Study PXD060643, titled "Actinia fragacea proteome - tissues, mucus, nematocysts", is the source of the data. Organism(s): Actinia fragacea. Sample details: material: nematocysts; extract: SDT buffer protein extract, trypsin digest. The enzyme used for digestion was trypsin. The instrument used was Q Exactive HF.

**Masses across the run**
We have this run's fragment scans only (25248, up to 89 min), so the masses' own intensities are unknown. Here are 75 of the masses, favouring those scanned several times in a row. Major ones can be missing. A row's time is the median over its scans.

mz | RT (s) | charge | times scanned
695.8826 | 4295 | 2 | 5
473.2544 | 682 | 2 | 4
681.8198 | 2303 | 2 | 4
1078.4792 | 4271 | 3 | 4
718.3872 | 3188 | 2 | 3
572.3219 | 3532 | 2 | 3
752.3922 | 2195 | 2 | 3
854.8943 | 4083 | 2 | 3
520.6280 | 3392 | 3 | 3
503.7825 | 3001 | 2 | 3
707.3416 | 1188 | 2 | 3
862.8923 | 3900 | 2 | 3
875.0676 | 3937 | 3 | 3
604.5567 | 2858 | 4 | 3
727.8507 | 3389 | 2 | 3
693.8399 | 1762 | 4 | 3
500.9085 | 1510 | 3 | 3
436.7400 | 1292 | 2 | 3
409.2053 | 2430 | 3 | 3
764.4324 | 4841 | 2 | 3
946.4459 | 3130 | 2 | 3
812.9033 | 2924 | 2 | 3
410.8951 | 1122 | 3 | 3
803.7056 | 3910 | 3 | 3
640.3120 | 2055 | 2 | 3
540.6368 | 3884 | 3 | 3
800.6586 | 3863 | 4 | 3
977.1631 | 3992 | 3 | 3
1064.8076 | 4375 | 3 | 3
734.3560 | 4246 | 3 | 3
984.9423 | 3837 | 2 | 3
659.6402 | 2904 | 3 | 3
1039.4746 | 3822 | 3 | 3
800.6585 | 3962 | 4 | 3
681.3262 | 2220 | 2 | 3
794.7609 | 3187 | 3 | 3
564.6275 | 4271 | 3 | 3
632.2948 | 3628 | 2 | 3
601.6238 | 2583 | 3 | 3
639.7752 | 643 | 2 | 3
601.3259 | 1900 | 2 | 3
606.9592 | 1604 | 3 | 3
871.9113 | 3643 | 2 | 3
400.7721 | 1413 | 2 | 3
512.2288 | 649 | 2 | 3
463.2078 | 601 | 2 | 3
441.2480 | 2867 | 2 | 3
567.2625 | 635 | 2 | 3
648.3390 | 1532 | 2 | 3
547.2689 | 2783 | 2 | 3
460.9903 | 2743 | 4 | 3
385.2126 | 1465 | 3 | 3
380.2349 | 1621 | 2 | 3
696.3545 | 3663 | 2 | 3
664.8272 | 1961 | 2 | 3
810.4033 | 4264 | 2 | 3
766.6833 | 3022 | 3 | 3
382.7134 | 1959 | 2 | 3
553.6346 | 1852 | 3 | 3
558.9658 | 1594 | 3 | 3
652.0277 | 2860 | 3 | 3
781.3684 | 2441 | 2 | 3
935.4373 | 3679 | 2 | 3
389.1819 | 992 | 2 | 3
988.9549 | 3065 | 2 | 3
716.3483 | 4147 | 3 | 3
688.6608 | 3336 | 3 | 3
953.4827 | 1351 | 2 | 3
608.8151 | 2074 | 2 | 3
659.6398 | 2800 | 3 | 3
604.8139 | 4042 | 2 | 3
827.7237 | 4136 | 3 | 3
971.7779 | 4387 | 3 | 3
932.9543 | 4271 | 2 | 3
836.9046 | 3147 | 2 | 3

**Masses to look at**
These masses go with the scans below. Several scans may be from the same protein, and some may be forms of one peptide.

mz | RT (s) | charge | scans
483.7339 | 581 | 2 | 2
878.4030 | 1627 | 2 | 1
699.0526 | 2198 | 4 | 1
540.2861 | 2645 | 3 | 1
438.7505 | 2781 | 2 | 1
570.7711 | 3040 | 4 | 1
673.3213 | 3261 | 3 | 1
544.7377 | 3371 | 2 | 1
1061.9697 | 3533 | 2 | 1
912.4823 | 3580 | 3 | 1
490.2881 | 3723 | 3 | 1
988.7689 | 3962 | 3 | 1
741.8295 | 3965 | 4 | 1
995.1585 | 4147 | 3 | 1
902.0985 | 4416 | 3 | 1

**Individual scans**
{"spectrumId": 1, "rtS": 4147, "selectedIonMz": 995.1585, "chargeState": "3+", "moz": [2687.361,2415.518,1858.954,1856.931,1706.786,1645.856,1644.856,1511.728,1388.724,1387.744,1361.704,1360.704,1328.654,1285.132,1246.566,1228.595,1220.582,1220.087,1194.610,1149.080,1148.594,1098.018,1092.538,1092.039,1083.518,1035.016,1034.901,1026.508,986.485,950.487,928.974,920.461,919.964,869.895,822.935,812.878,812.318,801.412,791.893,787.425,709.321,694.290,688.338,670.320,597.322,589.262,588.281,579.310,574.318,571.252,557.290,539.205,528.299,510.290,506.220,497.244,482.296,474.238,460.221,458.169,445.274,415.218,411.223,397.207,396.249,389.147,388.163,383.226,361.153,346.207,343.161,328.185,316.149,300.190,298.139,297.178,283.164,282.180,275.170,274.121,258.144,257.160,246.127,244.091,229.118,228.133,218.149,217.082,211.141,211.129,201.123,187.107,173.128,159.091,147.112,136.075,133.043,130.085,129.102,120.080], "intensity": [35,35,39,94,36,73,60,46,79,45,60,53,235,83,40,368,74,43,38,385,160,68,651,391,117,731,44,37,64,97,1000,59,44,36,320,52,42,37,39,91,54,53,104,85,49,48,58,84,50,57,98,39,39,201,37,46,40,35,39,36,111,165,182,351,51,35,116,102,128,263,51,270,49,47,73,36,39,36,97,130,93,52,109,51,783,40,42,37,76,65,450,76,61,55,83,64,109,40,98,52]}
Interpreted peaks: 147.112 [y1+ +K], 275.170 [y2+ +Q], 346.207 [y3+ +A], 445.274 [y4+ +V], 574.318 [y5+ +E], 787.425 [y7+ +VN], 950.487 [y8+ +Y], 1360.704 [y12+], 1644.856 [y14+ +QR], 822.935 [y14++], 1856.931 [y16+ +PD], 928.974 [y16++], 986.485 [y17++ +D], 1035.016 [y18++ +P], 1092.039 [y19++ +N], 1148.594 [y20++ +I], 1228.595 [y21++ +C(cam)], 1285.132 [y22++ +L], 1328.654 [y23++ +S], 229.118 [b2+ +DL], 328.185 [b3+ +V], 415.218 [b4+ +S], 528.299 [b5+ +L], 688.338 [b6+ +C(cam)], 801.412 [b7+ +I], 129.102 [y1-H2O+], 130.085 [y1-NH3+], 257.160 [y2-H2O+], 258.144 [y2-NH3+], 557.290 [y5-NH3+], 919.964 [y16-H2O++], 920.461 [y16-NH3++], 1026.508 [y18-NH3++], 1083.518 [y19-NH3++], 1220.087 [y21-NH3++], 397.207 [b4-H2O+], 510.290 [b5-H2O+], 670.320 [b6-H2O+], 201.123 [a2+], 300.190 [a3+], 187.107 [internal VS], 228.133 [internal IN], 244.091 [internal DQ], 246.127 [internal LC(cam)-CO], 274.121 [internal LC(cam)], 343.161 [internal VNE], 361.153 [internal SLC(cam)], 388.163 [internal C(cam)IN], 411.223 [internal PDVV], 460.221 [internal VSLC(cam)], 474.238 [internal SLC(cam)I], 497.244 [internal PDQR], 506.220 [internal YVNE], 709.321 [internal PDPDQR], 133.043 [immonium C(cam)], 136.075 [immonium Y], 1092.538 [y19++ isotope], 1220.582 [y21-NH3++ isotope], 1361.704 [y12+ isotope], 1645.856 [y14+ isotope]
What it could be:
  DLVSLC(cam)INPDPDQRPDVVYVNEVAQK, very likely, 90%
From: NEK6-subfamily protein kinase (LOC116300324, A0A6P8IC46, Actinia tenebrosa)

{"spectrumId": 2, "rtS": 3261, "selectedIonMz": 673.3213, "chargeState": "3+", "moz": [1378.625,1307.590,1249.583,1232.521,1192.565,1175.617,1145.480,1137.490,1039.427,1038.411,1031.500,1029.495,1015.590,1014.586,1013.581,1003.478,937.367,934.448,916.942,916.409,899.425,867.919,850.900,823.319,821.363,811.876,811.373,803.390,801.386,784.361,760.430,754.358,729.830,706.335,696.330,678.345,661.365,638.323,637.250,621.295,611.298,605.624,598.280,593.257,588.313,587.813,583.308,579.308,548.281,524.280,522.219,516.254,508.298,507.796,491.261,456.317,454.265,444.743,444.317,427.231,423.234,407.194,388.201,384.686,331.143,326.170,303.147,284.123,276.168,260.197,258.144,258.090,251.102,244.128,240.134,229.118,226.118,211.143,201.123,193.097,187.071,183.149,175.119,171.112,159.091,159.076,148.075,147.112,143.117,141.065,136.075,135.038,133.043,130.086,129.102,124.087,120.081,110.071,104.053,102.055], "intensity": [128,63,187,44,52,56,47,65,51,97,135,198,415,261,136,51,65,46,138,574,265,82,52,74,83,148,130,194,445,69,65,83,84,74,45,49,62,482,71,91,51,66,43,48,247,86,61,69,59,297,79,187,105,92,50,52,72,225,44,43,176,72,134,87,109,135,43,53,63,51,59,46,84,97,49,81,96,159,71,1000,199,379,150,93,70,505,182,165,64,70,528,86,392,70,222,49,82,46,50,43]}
Interpreted peaks: 175.119 [y1+ +R], 276.168 [y2+ +T], 423.234 [y3+ +F], 524.280 [y4+ +T], 638.323 [y5+ +N], 801.386 [y6+ +Y], 916.409 [y7+ +D], 1029.495 [y8+ +L], 1192.565 [y9+ +Y], 1249.583 [y10+ +G], 1378.625 [y11+ +E], 811.373 [y13++ +DK], 867.919 [y14++ +I], 611.298 [y15+++ +P], 187.071 [b2+ +DA], 284.123 [b3+ +P], 621.295 [y5-NH3+], 784.361 [y6-NH3+], 159.076 [a2+], 326.170 [internal PID], 454.265 [internal PIDK], 583.308 [internal PIDKE], 102.055 [immonium E], 120.081 [immonium F], 136.075 [immonium Y], 811.876 [y13++ isotope]
What it could be:
  DAPIDKEGYLDYNTFTR, near certain, 99%
From: Myosin regulatory light chain 12B-like (LOC116293213, A0A6P8HJB2, Actinia tenebrosa)

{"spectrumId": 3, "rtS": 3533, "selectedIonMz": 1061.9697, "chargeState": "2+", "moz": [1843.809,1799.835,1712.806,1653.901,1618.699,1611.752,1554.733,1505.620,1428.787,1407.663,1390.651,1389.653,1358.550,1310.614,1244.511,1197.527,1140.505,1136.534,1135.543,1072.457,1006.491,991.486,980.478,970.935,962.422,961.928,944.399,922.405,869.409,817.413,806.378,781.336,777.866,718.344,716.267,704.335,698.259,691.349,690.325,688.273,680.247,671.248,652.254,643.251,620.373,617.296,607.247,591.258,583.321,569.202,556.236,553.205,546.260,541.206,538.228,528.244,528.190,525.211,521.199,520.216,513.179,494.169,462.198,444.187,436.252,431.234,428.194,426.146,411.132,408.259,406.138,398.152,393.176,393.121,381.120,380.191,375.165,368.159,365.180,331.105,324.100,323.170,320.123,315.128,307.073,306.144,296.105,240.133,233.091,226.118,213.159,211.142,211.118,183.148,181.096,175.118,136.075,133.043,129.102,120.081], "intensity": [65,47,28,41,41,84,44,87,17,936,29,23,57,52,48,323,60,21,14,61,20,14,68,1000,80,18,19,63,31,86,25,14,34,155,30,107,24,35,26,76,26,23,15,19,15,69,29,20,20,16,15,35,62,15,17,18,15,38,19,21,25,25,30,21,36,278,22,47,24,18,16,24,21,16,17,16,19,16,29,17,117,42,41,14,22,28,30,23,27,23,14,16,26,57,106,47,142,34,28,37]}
Interpreted peaks: 175.118 [y1+ +R], 431.234 [y4+ +GQA], 546.260 [y5+ +D], 617.296 [y6+ +A], 718.344 [y7+ +T], 817.413 [y8+ +V], 980.478 [y9+ +Y], 1140.505 [y10+ +C(cam)], 1197.527 [y11+ +G], 1310.614 [y12+ +I], 1407.663 [y13+ +P], 704.335 [y13++], 1554.733 [y14+ +F], 777.866 [y14++], 1611.752 [y15+ +G], 806.378 [y15++], 1712.806 [y16+ +T], 1799.835 [y17+ +S], 324.100 [b2+ +YC(cam)], 411.132 [b3+ +S], 569.202 [b5+ +TG], 716.267 [b6+ +F], 1389.653 [y13-H2O+], 393.121 [b3-H2O+], 494.169 [b4-H2O+], 698.259 [b6-H2O+], 296.105 [a2+], 541.206 [a5+], 688.273 [a6+], 183.148 [internal PI-CO], 211.142 [internal PI], 306.144 [internal TGF], 381.120 [internal GC(cam)Y], 393.176 [internal STGF], 406.138 [internal C(cam)STG], 428.194 [internal PIGC(cam)], 591.258 [internal PIGC(cam)Y], 690.325 [internal PIGC(cam)YV], 120.081 [immonium F], 133.043 [immonium C(cam)], 136.075 [immonium Y], 1390.651 [y13-H2O+ isotope]
What it could be:
  YC(cam)STGFPIGC(cam)YVTADGQAR, near certain, 99%
From: Transmembrane 9 superfamily member (LOC116292365, A0A6P8HI33, Actinia tenebrosa)

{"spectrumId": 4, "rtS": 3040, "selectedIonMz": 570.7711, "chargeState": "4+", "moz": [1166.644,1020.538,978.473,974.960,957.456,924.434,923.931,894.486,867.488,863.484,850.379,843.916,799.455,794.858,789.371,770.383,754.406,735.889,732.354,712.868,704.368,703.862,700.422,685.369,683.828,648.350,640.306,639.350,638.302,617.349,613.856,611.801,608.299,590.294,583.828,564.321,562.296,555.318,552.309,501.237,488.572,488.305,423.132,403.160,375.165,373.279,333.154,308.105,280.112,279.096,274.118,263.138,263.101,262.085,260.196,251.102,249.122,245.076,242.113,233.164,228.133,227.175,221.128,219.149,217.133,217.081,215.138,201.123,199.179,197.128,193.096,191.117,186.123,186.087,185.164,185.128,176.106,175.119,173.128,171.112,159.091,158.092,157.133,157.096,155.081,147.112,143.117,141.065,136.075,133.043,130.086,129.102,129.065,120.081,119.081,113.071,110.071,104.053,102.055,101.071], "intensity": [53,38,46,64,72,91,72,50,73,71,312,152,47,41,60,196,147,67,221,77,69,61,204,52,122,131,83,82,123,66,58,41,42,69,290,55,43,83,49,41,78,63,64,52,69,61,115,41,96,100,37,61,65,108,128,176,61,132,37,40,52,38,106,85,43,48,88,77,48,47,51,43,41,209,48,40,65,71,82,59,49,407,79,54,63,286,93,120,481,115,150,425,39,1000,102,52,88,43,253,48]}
Interpreted peaks: nothing assigned
What it could be: none found

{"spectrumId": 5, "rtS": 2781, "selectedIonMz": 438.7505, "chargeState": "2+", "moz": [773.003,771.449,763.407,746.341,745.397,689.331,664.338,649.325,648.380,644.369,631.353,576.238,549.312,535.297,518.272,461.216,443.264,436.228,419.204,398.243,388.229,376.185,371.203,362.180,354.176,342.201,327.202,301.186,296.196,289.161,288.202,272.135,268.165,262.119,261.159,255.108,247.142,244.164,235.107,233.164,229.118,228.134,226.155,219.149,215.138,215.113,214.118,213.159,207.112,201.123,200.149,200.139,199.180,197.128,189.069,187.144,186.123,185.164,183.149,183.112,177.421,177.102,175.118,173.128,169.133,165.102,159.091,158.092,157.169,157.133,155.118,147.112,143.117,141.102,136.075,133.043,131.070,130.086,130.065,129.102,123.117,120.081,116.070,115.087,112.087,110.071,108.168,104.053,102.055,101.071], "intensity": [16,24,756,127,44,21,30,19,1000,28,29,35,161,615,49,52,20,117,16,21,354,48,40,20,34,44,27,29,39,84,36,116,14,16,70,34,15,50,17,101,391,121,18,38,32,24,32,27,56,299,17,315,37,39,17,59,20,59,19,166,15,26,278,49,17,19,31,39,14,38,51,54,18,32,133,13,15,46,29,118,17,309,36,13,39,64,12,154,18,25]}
Interpreted peaks: 175.118 [y1+ +R], 289.161 [y2+ +N], 388.229 [y3+ +V], 535.297 [y4+ +F], 648.380 [y5+ +L], 763.407 [y6+ +D], 229.118 [b2+ +ID], 342.201 [b3+ +L], 158.092 [y1-NH3+], 272.135 [y2-NH3+], 371.203 [y3-NH3+], 518.272 [y4-NH3+], 631.353 [y5-NH3+], 745.397 [y6-H2O+], 201.123 [a2+], 186.123 [internal VN-CO], 214.118 [internal VN], 219.149 [internal FV-CO], 233.164 [internal LF-CO], 247.142 [internal FV], 261.159 [internal LF], 376.185 [internal DLF], 112.087 [immonium R-NH3], 120.081 [immonium F]
What it could be:
  IDLFVNR, near certain, 99%
From: Transmembrane 9 superfamily member (LOC116292365, A0A6P8HI33, Actinia tenebrosa)

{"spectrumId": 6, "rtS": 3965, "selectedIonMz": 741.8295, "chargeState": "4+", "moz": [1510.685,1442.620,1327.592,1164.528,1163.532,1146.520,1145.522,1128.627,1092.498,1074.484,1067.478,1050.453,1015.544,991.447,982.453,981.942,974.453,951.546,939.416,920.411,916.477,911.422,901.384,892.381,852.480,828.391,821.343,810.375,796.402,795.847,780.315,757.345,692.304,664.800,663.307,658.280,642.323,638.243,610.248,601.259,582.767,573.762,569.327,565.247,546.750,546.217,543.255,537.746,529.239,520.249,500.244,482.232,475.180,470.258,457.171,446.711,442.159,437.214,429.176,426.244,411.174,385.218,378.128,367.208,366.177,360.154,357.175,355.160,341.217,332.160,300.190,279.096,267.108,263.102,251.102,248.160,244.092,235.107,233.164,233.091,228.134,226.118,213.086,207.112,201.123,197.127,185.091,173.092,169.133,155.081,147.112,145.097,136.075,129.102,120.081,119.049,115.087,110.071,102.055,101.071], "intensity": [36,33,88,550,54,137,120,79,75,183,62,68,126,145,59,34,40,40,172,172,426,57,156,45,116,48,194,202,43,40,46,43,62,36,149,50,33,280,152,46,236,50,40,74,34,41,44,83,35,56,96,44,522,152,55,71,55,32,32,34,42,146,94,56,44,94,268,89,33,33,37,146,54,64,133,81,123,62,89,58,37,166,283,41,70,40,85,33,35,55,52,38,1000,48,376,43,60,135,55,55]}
Interpreted peaks: 147.112 [y1+ +K], 248.160 [y2+ +T], 385.218 [y3+ +H], 500.244 [y4+ +D], 663.307 [y5+ +Y], 332.160 [y5++], 810.375 [y6+ +F], 939.416 [y7+ +E], 1067.478 [y8+ +Q], 1164.528 [y9+ +P], 582.767 [y9++], 1327.592 [y10+ +Y], 1442.620 [y11+ +D], 901.384 [y14++ +PDF], 601.259 [y14+++], 279.096 [b2+ +YD], 442.159 [b3+ +Y], 692.304 [b5+ +IH], 821.343 [b6+ +E], 411.174 [b6++], 920.411 [b7+ +V], 991.447 [b8+ +A], 1092.498 [b9+ +T], 546.750 [b9++], 1163.532 [b10+ +A], 129.102 [y1-H2O+], 367.208 [y3-H2O+], 482.232 [y4-H2O+], 1050.453 [y8-NH3+], 1146.520 [y9-H2O+], 573.762 [y9-H2O++], 892.381 [y14-H2O++], 1074.484 [b9-H2O+], 537.746 [b9-H2O++], 1145.522 [b10-H2O+], 251.102 [a2+], 145.097 [internal AT-CO], 155.081 [internal AT-H2O], 173.092 [internal AT], 185.091 [internal PD-CO], 213.086 [internal PD], 226.118 [internal PQ], 235.107 [internal DF-CO], 263.102 [internal DF], 267.108 [internal HE], 355.160 [internal PQE], 360.154 [internal PDF], 366.177 [internal HEV], 378.128 [internal DFD], 437.214 [internal HEVA], 475.180 [internal PDFD], 529.239 [internal DYIH], 543.255 [internal YIHE], 638.243 [internal PDFDY], 780.315 [internal PQEFYD], 101.071 [immonium Q], 102.055 [immonium E], 110.071 [immonium H], 120.081 [immonium F], 136.075 [immonium Y]
What it could be:
  YDYIHEVATAPDFDYPQEFYDHTK, near certain, 99%
From: Guanine nucleotide-binding protein G(s) subunit alpha (LOC116292545, A0A6P8HSU1, Actinia tenebrosa)

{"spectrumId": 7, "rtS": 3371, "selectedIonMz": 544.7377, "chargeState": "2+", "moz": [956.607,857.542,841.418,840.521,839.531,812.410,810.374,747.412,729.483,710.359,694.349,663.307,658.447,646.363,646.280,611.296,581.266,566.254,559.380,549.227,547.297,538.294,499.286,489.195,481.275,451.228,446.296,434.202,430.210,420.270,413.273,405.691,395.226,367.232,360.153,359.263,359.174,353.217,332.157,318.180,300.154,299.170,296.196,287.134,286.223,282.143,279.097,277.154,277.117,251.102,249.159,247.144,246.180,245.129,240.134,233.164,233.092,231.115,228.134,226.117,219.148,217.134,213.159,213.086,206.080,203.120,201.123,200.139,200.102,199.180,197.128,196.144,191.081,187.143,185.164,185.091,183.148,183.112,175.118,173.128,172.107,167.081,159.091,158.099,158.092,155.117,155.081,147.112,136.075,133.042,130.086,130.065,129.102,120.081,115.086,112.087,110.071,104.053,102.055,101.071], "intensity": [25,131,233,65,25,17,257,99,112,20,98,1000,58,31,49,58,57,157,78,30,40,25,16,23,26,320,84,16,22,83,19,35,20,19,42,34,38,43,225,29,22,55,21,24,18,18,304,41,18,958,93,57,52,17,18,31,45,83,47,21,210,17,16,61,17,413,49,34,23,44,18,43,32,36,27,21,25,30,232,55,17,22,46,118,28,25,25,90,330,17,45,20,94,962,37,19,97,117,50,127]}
Interpreted peaks: 175.118 [y1+ +R], 451.228 [y3+ +FE], 566.254 [y4+ +D], 663.307 [y5+ +P], 332.157 [y5++], 810.374 [y6+ +F], 405.691 [y6++], 279.097 [b2+ +DY], 158.092 [y1-NH3+], 287.134 [y2-NH3+], 434.202 [y3-NH3+], 549.227 [y4-NH3+], 646.280 [y5-NH3+], 251.102 [a2+], 185.091 [internal PD-CO], 213.086 [internal PD], 217.134 [internal FP-CO], 245.129 [internal FP], 277.117 [internal FE], 360.153 [internal FPD], 489.195 [internal PDFE], 102.055 [immonium E], 112.087 [immonium R-NH3], 120.081 [immonium F], 136.075 [immonium Y]
What it could be:
  DYFPDFER, near certain, 99%
From: Guanine nucleotide-binding protein G(s) subunit alpha (LOC116292545, A0A6P8HSU1, Actinia tenebrosa)
Probable co-eluting peptide: MVQAVLSLVK (2+, m/z 544.33): 147.112 [y1+], 231.115 [b2+], 246.180 [y2+], 359.174 [b3+], 359.263 [y3+], 430.210 [b4+], 446.296 [y4+], 559.380 [y5+], 658.447 [y6+], 729.483 [y7+], 857.542 [y8+], 956.607 [y9+]

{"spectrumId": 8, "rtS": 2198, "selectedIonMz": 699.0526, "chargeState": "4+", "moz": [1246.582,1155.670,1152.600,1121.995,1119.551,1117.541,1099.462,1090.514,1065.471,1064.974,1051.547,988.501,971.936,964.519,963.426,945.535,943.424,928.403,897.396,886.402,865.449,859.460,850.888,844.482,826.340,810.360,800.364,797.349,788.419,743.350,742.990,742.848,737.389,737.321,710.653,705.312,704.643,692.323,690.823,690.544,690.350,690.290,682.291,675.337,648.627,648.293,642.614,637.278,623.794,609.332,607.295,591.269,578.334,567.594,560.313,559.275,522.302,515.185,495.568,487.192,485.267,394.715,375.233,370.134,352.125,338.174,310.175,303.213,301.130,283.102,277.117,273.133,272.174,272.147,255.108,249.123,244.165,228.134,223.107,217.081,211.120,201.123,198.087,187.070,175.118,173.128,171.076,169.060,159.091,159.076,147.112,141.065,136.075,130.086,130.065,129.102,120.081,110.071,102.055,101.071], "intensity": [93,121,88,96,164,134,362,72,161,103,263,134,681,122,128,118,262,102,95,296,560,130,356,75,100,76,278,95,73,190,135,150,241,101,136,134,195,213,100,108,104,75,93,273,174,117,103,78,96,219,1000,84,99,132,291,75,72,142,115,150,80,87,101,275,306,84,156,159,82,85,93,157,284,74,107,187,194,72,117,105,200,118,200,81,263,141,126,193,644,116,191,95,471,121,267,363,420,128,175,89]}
Interpreted peaks: 175.118 [y1+ +R], 303.213 [y2+ +K], 560.313 [y4+ +QE], 675.337 [y5+ +D], 338.174 [y5++], 788.419 [y6+ +L], 394.715 [y6++], 859.460 [y7+ +A], 988.501 [y8+ +E], 1117.541 [y9+ +E], 559.275 [y9++], 1246.582 [y10+ +E], 623.794 [y10++], 692.323 [y11++ +H], 742.848 [y12++ +T], 495.568 [y12+++], 800.364 [y13++ +D], 850.888 [y14++ +T], 567.594 [y14+++], 886.402 [y15++ +A], 591.269 [y15+++], 943.424 [y16++ +N], 971.936 [y17++ +G], 648.293 [y17+++], 1064.974 [y18++ +W], 1121.995 [y19++ +N], 187.070 [b2+ +EG], 272.147 [y4-NH3++], 963.426 [y17-NH3++], 169.060 [b2-H2O+], 283.102 [b4-H2O+], 370.134 [b5-H2O+], 102.055 [a1+], 159.076 [a2+], 217.081 [internal TD], 273.133 [internal NW-CO], 301.130 [internal NW], 101.071 [immonium Q], 110.071 [immonium H], 136.075 [immonium Y], 159.091 [immonium W], 648.627 [y17+++ isotope], 743.350 [y12++ isotope], 1065.471 [y18++ isotope]
What it could be:
  EGGGSYNWGNATDTHEEEALDQEKR, near certain, 99%
From: Plasminogen activator inhibitor 1 RNA-binding protein-like isoform X1 (LOC116301688, A0A6P8IIE3, Actinia tenebrosa)

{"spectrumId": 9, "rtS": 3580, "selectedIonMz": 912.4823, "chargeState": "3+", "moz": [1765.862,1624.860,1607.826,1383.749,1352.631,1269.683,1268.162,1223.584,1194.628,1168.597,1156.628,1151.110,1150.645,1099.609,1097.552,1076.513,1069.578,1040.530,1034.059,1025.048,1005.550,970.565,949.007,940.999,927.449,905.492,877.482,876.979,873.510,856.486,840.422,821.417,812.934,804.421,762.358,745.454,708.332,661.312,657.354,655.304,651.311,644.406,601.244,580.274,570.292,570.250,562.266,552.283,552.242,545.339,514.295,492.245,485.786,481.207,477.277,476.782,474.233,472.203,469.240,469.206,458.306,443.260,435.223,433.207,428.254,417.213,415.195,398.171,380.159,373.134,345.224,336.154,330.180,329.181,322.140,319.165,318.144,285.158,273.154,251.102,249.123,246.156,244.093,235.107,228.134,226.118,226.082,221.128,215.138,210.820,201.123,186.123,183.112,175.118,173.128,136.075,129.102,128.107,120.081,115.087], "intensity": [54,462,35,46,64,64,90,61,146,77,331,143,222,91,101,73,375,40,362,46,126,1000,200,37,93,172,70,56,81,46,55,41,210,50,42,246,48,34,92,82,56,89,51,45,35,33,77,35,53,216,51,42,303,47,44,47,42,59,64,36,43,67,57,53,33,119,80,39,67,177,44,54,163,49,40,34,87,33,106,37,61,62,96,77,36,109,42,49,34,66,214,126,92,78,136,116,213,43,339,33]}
Interpreted peaks: 175.118 [y1+ +R], 246.156 [y2+ +A], 345.224 [y3+ +V], 458.306 [y4+ +I], 545.339 [y5+ +S], 644.406 [y6+ +V], 745.454 [y7+ +T], 873.510 [y8+ +Q], 970.565 [y9+ +P], 485.786 [y9++], 1099.609 [y10+ +E], 1156.628 [y11+ +G], 1383.749 [y13+ +NL], 1624.860 [y16+ +PGS], 812.934 [y16++], 876.979 [y17++ +K], 905.492 [y18++ +G], 949.007 [y19++ +S], 1005.550 [y20++ +L], 1034.059 [y21++ +G], 1069.578 [y22++ +A], 1151.110 [y23++ +Y], 1194.628 [y24++ +S], 1268.162 [y25++ +F], 201.123 [b2+ +VT], 435.223 [b4+ +FS], 1765.862 [b18+], 856.486 [y8-NH3+], 428.254 [y8-H2O++], 476.782 [y9-H2O++], 477.277 [y9-NH3++], 1607.826 [y16-NH3+], 804.421 [y16-NH3++], 1025.048 [y21-H2O++], 183.112 [b2-H2O+], 330.180 [b3-H2O+], 417.213 [b4-H2O+], 580.274 [b5-H2O+], 651.311 [b6-H2O+], 708.332 [b7-H2O+], 821.417 [b8-H2O+], 173.128 [a2+], 186.123 [internal GK], 221.128 [internal TF-CO], 226.118 [internal PQ], 228.134 [internal NL], 235.107 [internal FS], 249.123 [internal TF], 251.102 [internal SY], 273.154 [internal SGK], 318.144 [internal TFS-H2O], 322.140 [internal SYA], 329.181 [internal QTV], 336.154 [internal TFS], 380.159 [internal FSY-H2O], 398.171 [internal FSY], 469.206 [internal FSYA], 469.240 [internal PGSNL], 120.081 [immonium F], 136.075 [immonium Y], 877.482 [y17++ isotope]
What it could be:
  VTFSYAGLSGKPGSNLGEPQTVSIVAR, near certain, 99%
From: Transmembrane protein 43-like (LOC116301455, A0A6P8IIM9, Actinia tenebrosa)

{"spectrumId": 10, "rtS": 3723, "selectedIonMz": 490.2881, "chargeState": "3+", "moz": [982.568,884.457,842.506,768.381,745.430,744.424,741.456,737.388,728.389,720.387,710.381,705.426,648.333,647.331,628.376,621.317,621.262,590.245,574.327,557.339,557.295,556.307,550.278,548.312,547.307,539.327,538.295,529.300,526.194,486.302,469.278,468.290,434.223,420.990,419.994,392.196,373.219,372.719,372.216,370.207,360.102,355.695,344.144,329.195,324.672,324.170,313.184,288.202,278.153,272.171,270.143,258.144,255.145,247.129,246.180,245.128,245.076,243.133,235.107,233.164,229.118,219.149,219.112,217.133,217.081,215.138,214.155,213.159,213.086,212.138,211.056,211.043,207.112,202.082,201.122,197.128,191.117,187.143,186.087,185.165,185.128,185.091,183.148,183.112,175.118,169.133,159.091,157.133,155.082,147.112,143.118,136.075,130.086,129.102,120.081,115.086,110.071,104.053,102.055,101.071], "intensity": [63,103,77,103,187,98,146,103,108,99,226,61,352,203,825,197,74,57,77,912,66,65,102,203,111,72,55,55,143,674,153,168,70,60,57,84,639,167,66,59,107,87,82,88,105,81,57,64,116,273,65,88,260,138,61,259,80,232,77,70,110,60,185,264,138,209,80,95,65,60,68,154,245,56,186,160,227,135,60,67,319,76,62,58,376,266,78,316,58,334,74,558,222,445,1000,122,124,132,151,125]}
Interpreted peaks: 175.118 [y1+ +R], 272.171 [y2+ +P], 373.219 [y3+ +T], 486.302 [y4+ +L], 557.339 [y5+ +A], 628.376 [y6+ +A], 741.456 [y7+ +L], 842.506 [y8+ +T], 185.128 [b2+ +LA], 313.184 [b3+ +Q], 370.207 [b4+ +G], 469.278 [b5+ +V], 556.307 [b6+ +S], 728.389 [b8+ +AT], 255.145 [y2-NH3+], 468.290 [y4-H2O+], 539.327 [y5-H2O+], 982.568 [y10-H2O+], 538.295 [b6-H2O+], 710.381 [b8-H2O+], 157.133 [a2+], 258.144 [internal VSA], 101.071 [immonium Q]
What it could be:
  LAQGVSATLAALTPR, near certain, 99%
From: Serine/threonine-protein phosphatase 6 regulatory subunit 3-like (LOC116301048, A0A6P8IGW5, Actinia tenebrosa)

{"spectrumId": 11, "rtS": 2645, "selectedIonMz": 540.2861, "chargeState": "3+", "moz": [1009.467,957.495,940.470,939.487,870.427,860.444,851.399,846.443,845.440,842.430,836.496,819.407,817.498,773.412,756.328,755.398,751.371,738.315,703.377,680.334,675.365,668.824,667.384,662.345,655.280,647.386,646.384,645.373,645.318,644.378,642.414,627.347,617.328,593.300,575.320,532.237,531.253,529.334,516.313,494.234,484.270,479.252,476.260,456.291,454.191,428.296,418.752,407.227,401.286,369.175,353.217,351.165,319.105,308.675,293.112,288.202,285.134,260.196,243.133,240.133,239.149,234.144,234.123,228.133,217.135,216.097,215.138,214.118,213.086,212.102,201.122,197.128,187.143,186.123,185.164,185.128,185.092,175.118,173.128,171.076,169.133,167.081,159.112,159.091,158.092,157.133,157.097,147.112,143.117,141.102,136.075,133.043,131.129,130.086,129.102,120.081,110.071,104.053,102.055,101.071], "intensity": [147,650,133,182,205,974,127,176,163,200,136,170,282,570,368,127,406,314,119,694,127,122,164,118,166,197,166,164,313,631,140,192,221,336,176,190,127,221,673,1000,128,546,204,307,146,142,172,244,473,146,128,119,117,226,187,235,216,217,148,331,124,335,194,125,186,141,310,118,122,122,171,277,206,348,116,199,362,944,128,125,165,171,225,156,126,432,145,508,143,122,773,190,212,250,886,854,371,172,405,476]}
Interpreted peaks: 175.118 [y1+ +R], 288.202 [y2+ +L], 401.286 [y3+ +L], 516.313 [y4+ +D], 773.412 [y6+ +EQ], 860.444 [y7+ +S], 957.495 [y8+ +P], 479.252 [y8++], 617.328 [y10++ +YL], 662.345 [b5+], 158.092 [y1-NH3+], 627.347 [y5-NH3+], 755.398 [y6-H2O+], 842.430 [y7-H2O+], 939.487 [y8-H2O+], 940.470 [y8-NH3+], 239.149 [b2-H2O+], 240.133 [b2-NH3+], 120.081 [b2-H2O++], 369.175 [b3-NH3+], 185.092 [b3-NH3++], 531.253 [b4-H2O+], 532.237 [b4-NH3+], 645.318 [b5-NH3+], 101.071 [a1+], 102.055 [immonium E], 136.075 [immonium Y]
What it could be:
  QKEYLPSEQDLLR, near certain, 99%
From: Guanine nucleotide-binding protein G(s) subunit alpha (LOC116292545, A0A6P8HSU1, Actinia tenebrosa)

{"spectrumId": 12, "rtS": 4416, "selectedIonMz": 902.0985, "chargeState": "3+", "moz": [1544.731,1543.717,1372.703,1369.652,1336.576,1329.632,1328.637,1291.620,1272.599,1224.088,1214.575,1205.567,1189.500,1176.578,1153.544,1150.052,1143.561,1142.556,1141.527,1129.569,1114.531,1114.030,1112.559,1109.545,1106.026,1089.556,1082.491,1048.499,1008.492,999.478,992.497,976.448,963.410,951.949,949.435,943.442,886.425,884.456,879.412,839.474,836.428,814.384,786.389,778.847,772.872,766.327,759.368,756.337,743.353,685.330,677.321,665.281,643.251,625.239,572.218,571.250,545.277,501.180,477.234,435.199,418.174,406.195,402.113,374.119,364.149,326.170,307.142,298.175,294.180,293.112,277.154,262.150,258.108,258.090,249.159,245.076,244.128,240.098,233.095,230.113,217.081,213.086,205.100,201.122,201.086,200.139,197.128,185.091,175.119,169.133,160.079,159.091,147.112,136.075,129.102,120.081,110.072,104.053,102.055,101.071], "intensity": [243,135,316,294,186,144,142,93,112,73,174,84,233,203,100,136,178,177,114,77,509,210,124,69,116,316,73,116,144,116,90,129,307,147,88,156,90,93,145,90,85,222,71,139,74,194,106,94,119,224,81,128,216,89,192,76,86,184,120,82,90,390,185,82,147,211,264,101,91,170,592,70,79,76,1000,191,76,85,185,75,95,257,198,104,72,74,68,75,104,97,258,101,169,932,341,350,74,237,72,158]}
Interpreted peaks: 147.112 [y1+ +K], 307.142 [y2+ +C(cam)], 435.199 [y3+ +Q], 677.321 [y5+ +EI], 814.384 [y6+ +H], 943.442 [y7+ +Q(deam)], 1143.561 [y9+ +SL], 1329.632 [y10+ +W], 1544.731 [y12+ +SQ], 772.872 [y12++], 886.425 [y14++ +NL], 951.949 [y15++ +M], 1008.492 [y16++ +I], 1114.531 [y18++ +PD], 1150.052 [y19++ +A], 1214.575 [y20++ +E], 277.154 [b2+ +IY], 406.195 [b3+ +E], 477.234 [b4+ +A], 129.102 [y1-H2O+], 418.174 [y3-NH3+], 999.478 [y16-H2O++], 1106.026 [y18-NH3++], 1141.527 [y19-NH3++], 1205.567 [y20-H2O++], 1142.556 [b10-H2O+], 1543.717 [b13-H2O+], 249.159 [a2+], 185.091 [internal PD-CO], 201.086 [internal EA], 201.122 [internal LS], 213.086 [internal PD], 293.112 [internal YE], 326.170 [internal PDI], 364.149 [internal YEA], 101.071 [immonium Q], 102.055 [immonium E], 104.053 [immonium M], 110.072 [immonium H], 136.075 [immonium Y], 159.091 [immonium W]
What it could be:
  IYEAPDIMNLSQWSLQ(deam)HEIQC(cam)K, very likely, 95%
From: Nucleoporin SEH1-like (LOC116303968, A0A6P8IQV4, Actinia tenebrosa)

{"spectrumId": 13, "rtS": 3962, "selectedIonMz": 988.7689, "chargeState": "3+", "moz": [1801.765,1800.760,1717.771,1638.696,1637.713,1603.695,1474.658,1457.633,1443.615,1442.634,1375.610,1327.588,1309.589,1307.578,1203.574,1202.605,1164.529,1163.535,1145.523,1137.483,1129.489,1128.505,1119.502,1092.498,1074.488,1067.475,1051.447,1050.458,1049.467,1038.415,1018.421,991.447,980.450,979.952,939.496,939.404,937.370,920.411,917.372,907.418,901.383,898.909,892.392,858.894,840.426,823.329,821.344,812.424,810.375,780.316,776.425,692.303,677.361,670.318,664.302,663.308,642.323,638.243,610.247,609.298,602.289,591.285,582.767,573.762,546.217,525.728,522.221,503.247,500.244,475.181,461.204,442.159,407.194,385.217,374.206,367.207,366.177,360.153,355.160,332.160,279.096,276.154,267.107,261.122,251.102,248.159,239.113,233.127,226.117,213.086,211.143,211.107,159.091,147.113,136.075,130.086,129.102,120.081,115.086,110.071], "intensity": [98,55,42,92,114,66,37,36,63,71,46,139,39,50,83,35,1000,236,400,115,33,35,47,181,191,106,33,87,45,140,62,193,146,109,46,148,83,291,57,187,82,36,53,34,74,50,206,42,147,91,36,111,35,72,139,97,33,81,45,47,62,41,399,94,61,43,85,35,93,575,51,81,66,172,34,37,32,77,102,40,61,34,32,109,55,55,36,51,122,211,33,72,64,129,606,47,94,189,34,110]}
Same neutral mass as scan 6, in a different charge state and at about the same time. The peaks in common include that scan's y5+, y5++, y6+, y8+, y9+, y9++, y10+ and y14++.
Interpreted peaks: 147.113 [y1+ +K], 248.159 [y2+ +T], 385.217 [y3+ +H], 500.244 [y4+ +D], 663.308 [y5+ +Y], 332.160 [y5++], 810.375 [y6+ +F], 1067.475 [y8+ +QE], 1164.529 [y9+ +P], 582.767 [y9++], 1327.588 [y10+ +Y], 664.302 [y10++], 1801.765 [y14+], 901.383 [y14++], 279.096 [b2+ +YD], 442.159 [b3+ +Y], 692.303 [b5+ +IH], 821.344 [b6+ +E], 920.411 [b7+ +V], 991.447 [b8+ +A], 1092.498 [b9+ +T], 1163.535 [b10+ +A], 1375.610 [b12+ +PD], 1637.713 [b14+ +FD], 1800.760 [b15+ +Y], 129.102 [y1-H2O+], 130.086 [y1-NH3+], 367.207 [y3-H2O+], 461.204 [y7-H2O++], 1049.467 [y8-H2O+], 1050.458 [y8-NH3+], 525.728 [y8-NH3++], 573.762 [y9-H2O++], 1309.589 [y10-H2O+], 1074.488 [b9-H2O+], 1145.523 [b10-H2O+], 251.102 [a2+], 213.086 [internal PD], 226.117 [internal PQ], 233.127 [internal YP-CO], 239.113 [internal HT], 261.122 [internal YP], 267.107 [internal HE], 355.160 [internal PQE], 360.153 [internal PDF], 366.177 [internal HEV], 475.181 [internal PDFD], 638.243 [internal PDFDY], 780.316 [internal PQEFYD], 110.071 [immonium H], 120.081 [immonium F], 136.075 [immonium Y]
What it could be:
  YDYIHEVATAPDFDYPQEFYDHTK, near certain, 99%
From: Guanine nucleotide-binding protein G(s) subunit alpha (LOC116292545, A0A6P8HSU1, Actinia tenebrosa)

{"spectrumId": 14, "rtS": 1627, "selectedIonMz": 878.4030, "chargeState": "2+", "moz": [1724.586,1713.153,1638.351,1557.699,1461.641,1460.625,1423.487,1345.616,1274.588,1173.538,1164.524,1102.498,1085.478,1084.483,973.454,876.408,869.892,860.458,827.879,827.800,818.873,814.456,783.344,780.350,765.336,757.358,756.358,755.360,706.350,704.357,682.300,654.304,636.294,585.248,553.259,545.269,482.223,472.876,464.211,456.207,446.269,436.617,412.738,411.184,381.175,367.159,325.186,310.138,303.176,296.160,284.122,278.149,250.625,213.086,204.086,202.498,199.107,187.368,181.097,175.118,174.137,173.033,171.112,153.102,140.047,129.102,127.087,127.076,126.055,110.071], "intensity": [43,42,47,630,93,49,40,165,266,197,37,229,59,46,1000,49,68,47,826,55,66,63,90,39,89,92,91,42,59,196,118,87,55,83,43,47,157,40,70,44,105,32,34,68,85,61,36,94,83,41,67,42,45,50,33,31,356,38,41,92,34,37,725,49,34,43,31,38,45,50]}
Interpreted peaks: 175.118 [y1+ +R], 446.269 [y4+ +AVT], 704.357 [y6+ +EE], 876.408 [y8+ +GD], 973.454 [y9+ +P], 1102.498 [y10+ +E], 1173.538 [y11+ +A], 1274.588 [y12+ +T], 1345.616 [y13+ +A], 1460.625 [y14+ +D], 1557.699 [y15+ +P], 827.879 [y16++ +P], 199.107 [b2+ +TP], 296.160 [b3+ +P], 411.184 [b4+ +D], 482.223 [b5+ +A], 654.304 [b7+ +TA], 783.344 [b8+ +E], 1084.483 [y10-H2O+], 1085.478 [y10-NH3+], 818.873 [y16-H2O++], 181.097 [b2-H2O+], 278.149 [b3-H2O+], 464.211 [b5-H2O+], 636.294 [b7-H2O+], 765.336 [b8-H2O+], 171.112 [a2+], 755.360 [a8+], 869.892 [p-NH3++], 213.086 [internal PD], 284.122 [internal PDA], 310.138 [internal PPD], 381.175 [internal PPDA], 456.207 [internal PDATA], 553.259 [internal PPDATA], 585.248 [internal PDATAE]
What it could be:
  TPPDATAEPGDEEAVTR, near certain, 99%
From: Guanine nucleotide-binding protein G(s) subunit alpha (LOC116292545, A0A6P8HSU1, Actinia tenebrosa)

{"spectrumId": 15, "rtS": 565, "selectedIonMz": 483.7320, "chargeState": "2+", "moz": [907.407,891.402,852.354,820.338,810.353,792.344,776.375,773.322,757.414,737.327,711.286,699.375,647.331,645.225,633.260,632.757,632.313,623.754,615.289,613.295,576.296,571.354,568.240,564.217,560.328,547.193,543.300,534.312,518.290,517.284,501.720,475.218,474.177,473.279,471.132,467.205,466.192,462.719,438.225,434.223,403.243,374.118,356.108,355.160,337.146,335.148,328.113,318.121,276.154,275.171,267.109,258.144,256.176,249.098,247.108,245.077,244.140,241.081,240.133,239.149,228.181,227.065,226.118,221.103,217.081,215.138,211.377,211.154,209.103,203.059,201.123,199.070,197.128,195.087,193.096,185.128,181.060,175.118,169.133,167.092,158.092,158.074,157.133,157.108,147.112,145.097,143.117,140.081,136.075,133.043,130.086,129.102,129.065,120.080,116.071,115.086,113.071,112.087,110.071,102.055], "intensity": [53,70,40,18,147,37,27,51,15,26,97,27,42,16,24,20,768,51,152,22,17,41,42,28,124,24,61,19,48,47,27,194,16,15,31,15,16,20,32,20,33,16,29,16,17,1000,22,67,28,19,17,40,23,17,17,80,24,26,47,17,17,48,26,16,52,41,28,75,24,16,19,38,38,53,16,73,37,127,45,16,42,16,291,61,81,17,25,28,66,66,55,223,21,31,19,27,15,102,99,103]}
Interpreted peaks: 175.118 [y1+ +R], 335.148 [y2+ +C(cam)], 564.217 [y4+ +ND], 711.286 [y5+ +F], 810.353 [y6+ +V], 256.176 [b2+ +RV], 403.243 [b3+ +F], 517.284 [b4+ +N], 632.313 [b5+ +D], 792.344 [b6+ +C(cam)], 157.108 [y1-H2O+], 158.092 [y1-NH3+], 318.121 [y2-NH3+], 547.193 [y4-NH3+], 239.149 [b2-NH3+], 615.289 [b5-NH3+], 228.181 [a2+], 475.218 [p-NH3++], 112.087 [immonium R-NH3], 120.080 [immonium F], 133.043 [immonium C(cam)]
What it could be:
  RVFNDC(cam)R, near certain, 99%
From: Guanine nucleotide-binding protein G(s) subunit alpha (LOC116292545, A0A6P8HSU1, Actinia tenebrosa)

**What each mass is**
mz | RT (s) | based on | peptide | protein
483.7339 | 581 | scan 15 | RVFNDC(cam)R | Guanine nucleotide-binding protein G(s) subunit alpha (A0A6P8HSU1)
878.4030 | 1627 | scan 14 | TPPDATAEPGDEEAVTR | Guanine nucleotide-binding protein G(s) subunit alpha (A0A6P8HSU1)
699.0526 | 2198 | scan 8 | EGGGSYNWGNATDTHEEEALDQEKR | Plasminogen activator inhibitor 1 RNA-binding protein-like isoform X1 (A0A6P8IIE3)
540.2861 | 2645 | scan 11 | QKEYLPSEQDLLR | Guanine nucleotide-binding protein G(s) subunit alpha (A0A6P8HSU1)
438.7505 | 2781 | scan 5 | IDLFVNR | Transmembrane 9 superfamily member (A0A6P8HI33)
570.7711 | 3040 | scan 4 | unassigned | -
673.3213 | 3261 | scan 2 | DAPIDKEGYLDYNTFTR | Myosin regulatory light chain 12B-like (A0A6P8HJB2)
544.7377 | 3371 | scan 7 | DYFPDFER | Guanine nucleotide-binding protein G(s) subunit alpha (A0A6P8HSU1)
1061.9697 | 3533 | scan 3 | YC(cam)STGFPIGC(cam)YVTADGQAR | Transmembrane 9 superfamily member (A0A6P8HI33)
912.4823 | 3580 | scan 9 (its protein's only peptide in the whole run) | VTFSYAGLSGKPGSNLGEPQTVSIVAR | Transmembrane protein 43-like (A0A6P8IIM9) (rests on one peptide)
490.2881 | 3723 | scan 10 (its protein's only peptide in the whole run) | LAQGVSATLAALTPR | Serine/threonine-protein phosphatase 6 regulatory subunit 3-like (A0A6P8IGW5) (rests on one peptide)
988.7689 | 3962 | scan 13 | YDYIHEVATAPDFDYPQEFYDHTK | Guanine nucleotide-binding protein G(s) subunit alpha (A0A6P8HSU1)
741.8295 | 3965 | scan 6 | YDYIHEVATAPDFDYPQEFYDHTK | Guanine nucleotide-binding protein G(s) subunit alpha (A0A6P8HSU1)
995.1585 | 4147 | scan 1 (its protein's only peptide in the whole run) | DLVSLC(cam)INPDPDQRPDVVYVNEVAQK | NEK6-subfamily protein kinase (A0A6P8IC46) (rests on one peptide)
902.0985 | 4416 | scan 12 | IYEAPDIMNLSQWSLQ(deam)HEIQC(cam)K | Nucleoporin SEH1-like (A0A6P8IQV4)

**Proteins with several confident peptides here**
- Scans 3 and 5: 2 peptides of Transmembrane 9 superfamily member (LOC116292365, A0A6P8HI33, Actinia tenebrosa). These scans cover residues 47-53 and 162-180 of its 651 residues.
- Scans 6, 7, 11, 13, 14 and 15: 5 peptides of Guanine nucleotide-binding protein G(s) subunit alpha (LOC116292545, A0A6P8HSU1, Actinia tenebrosa). These scans cover residues 111-134, 170-182, 293-300, 303-319 and 357-363 of its 377 residues.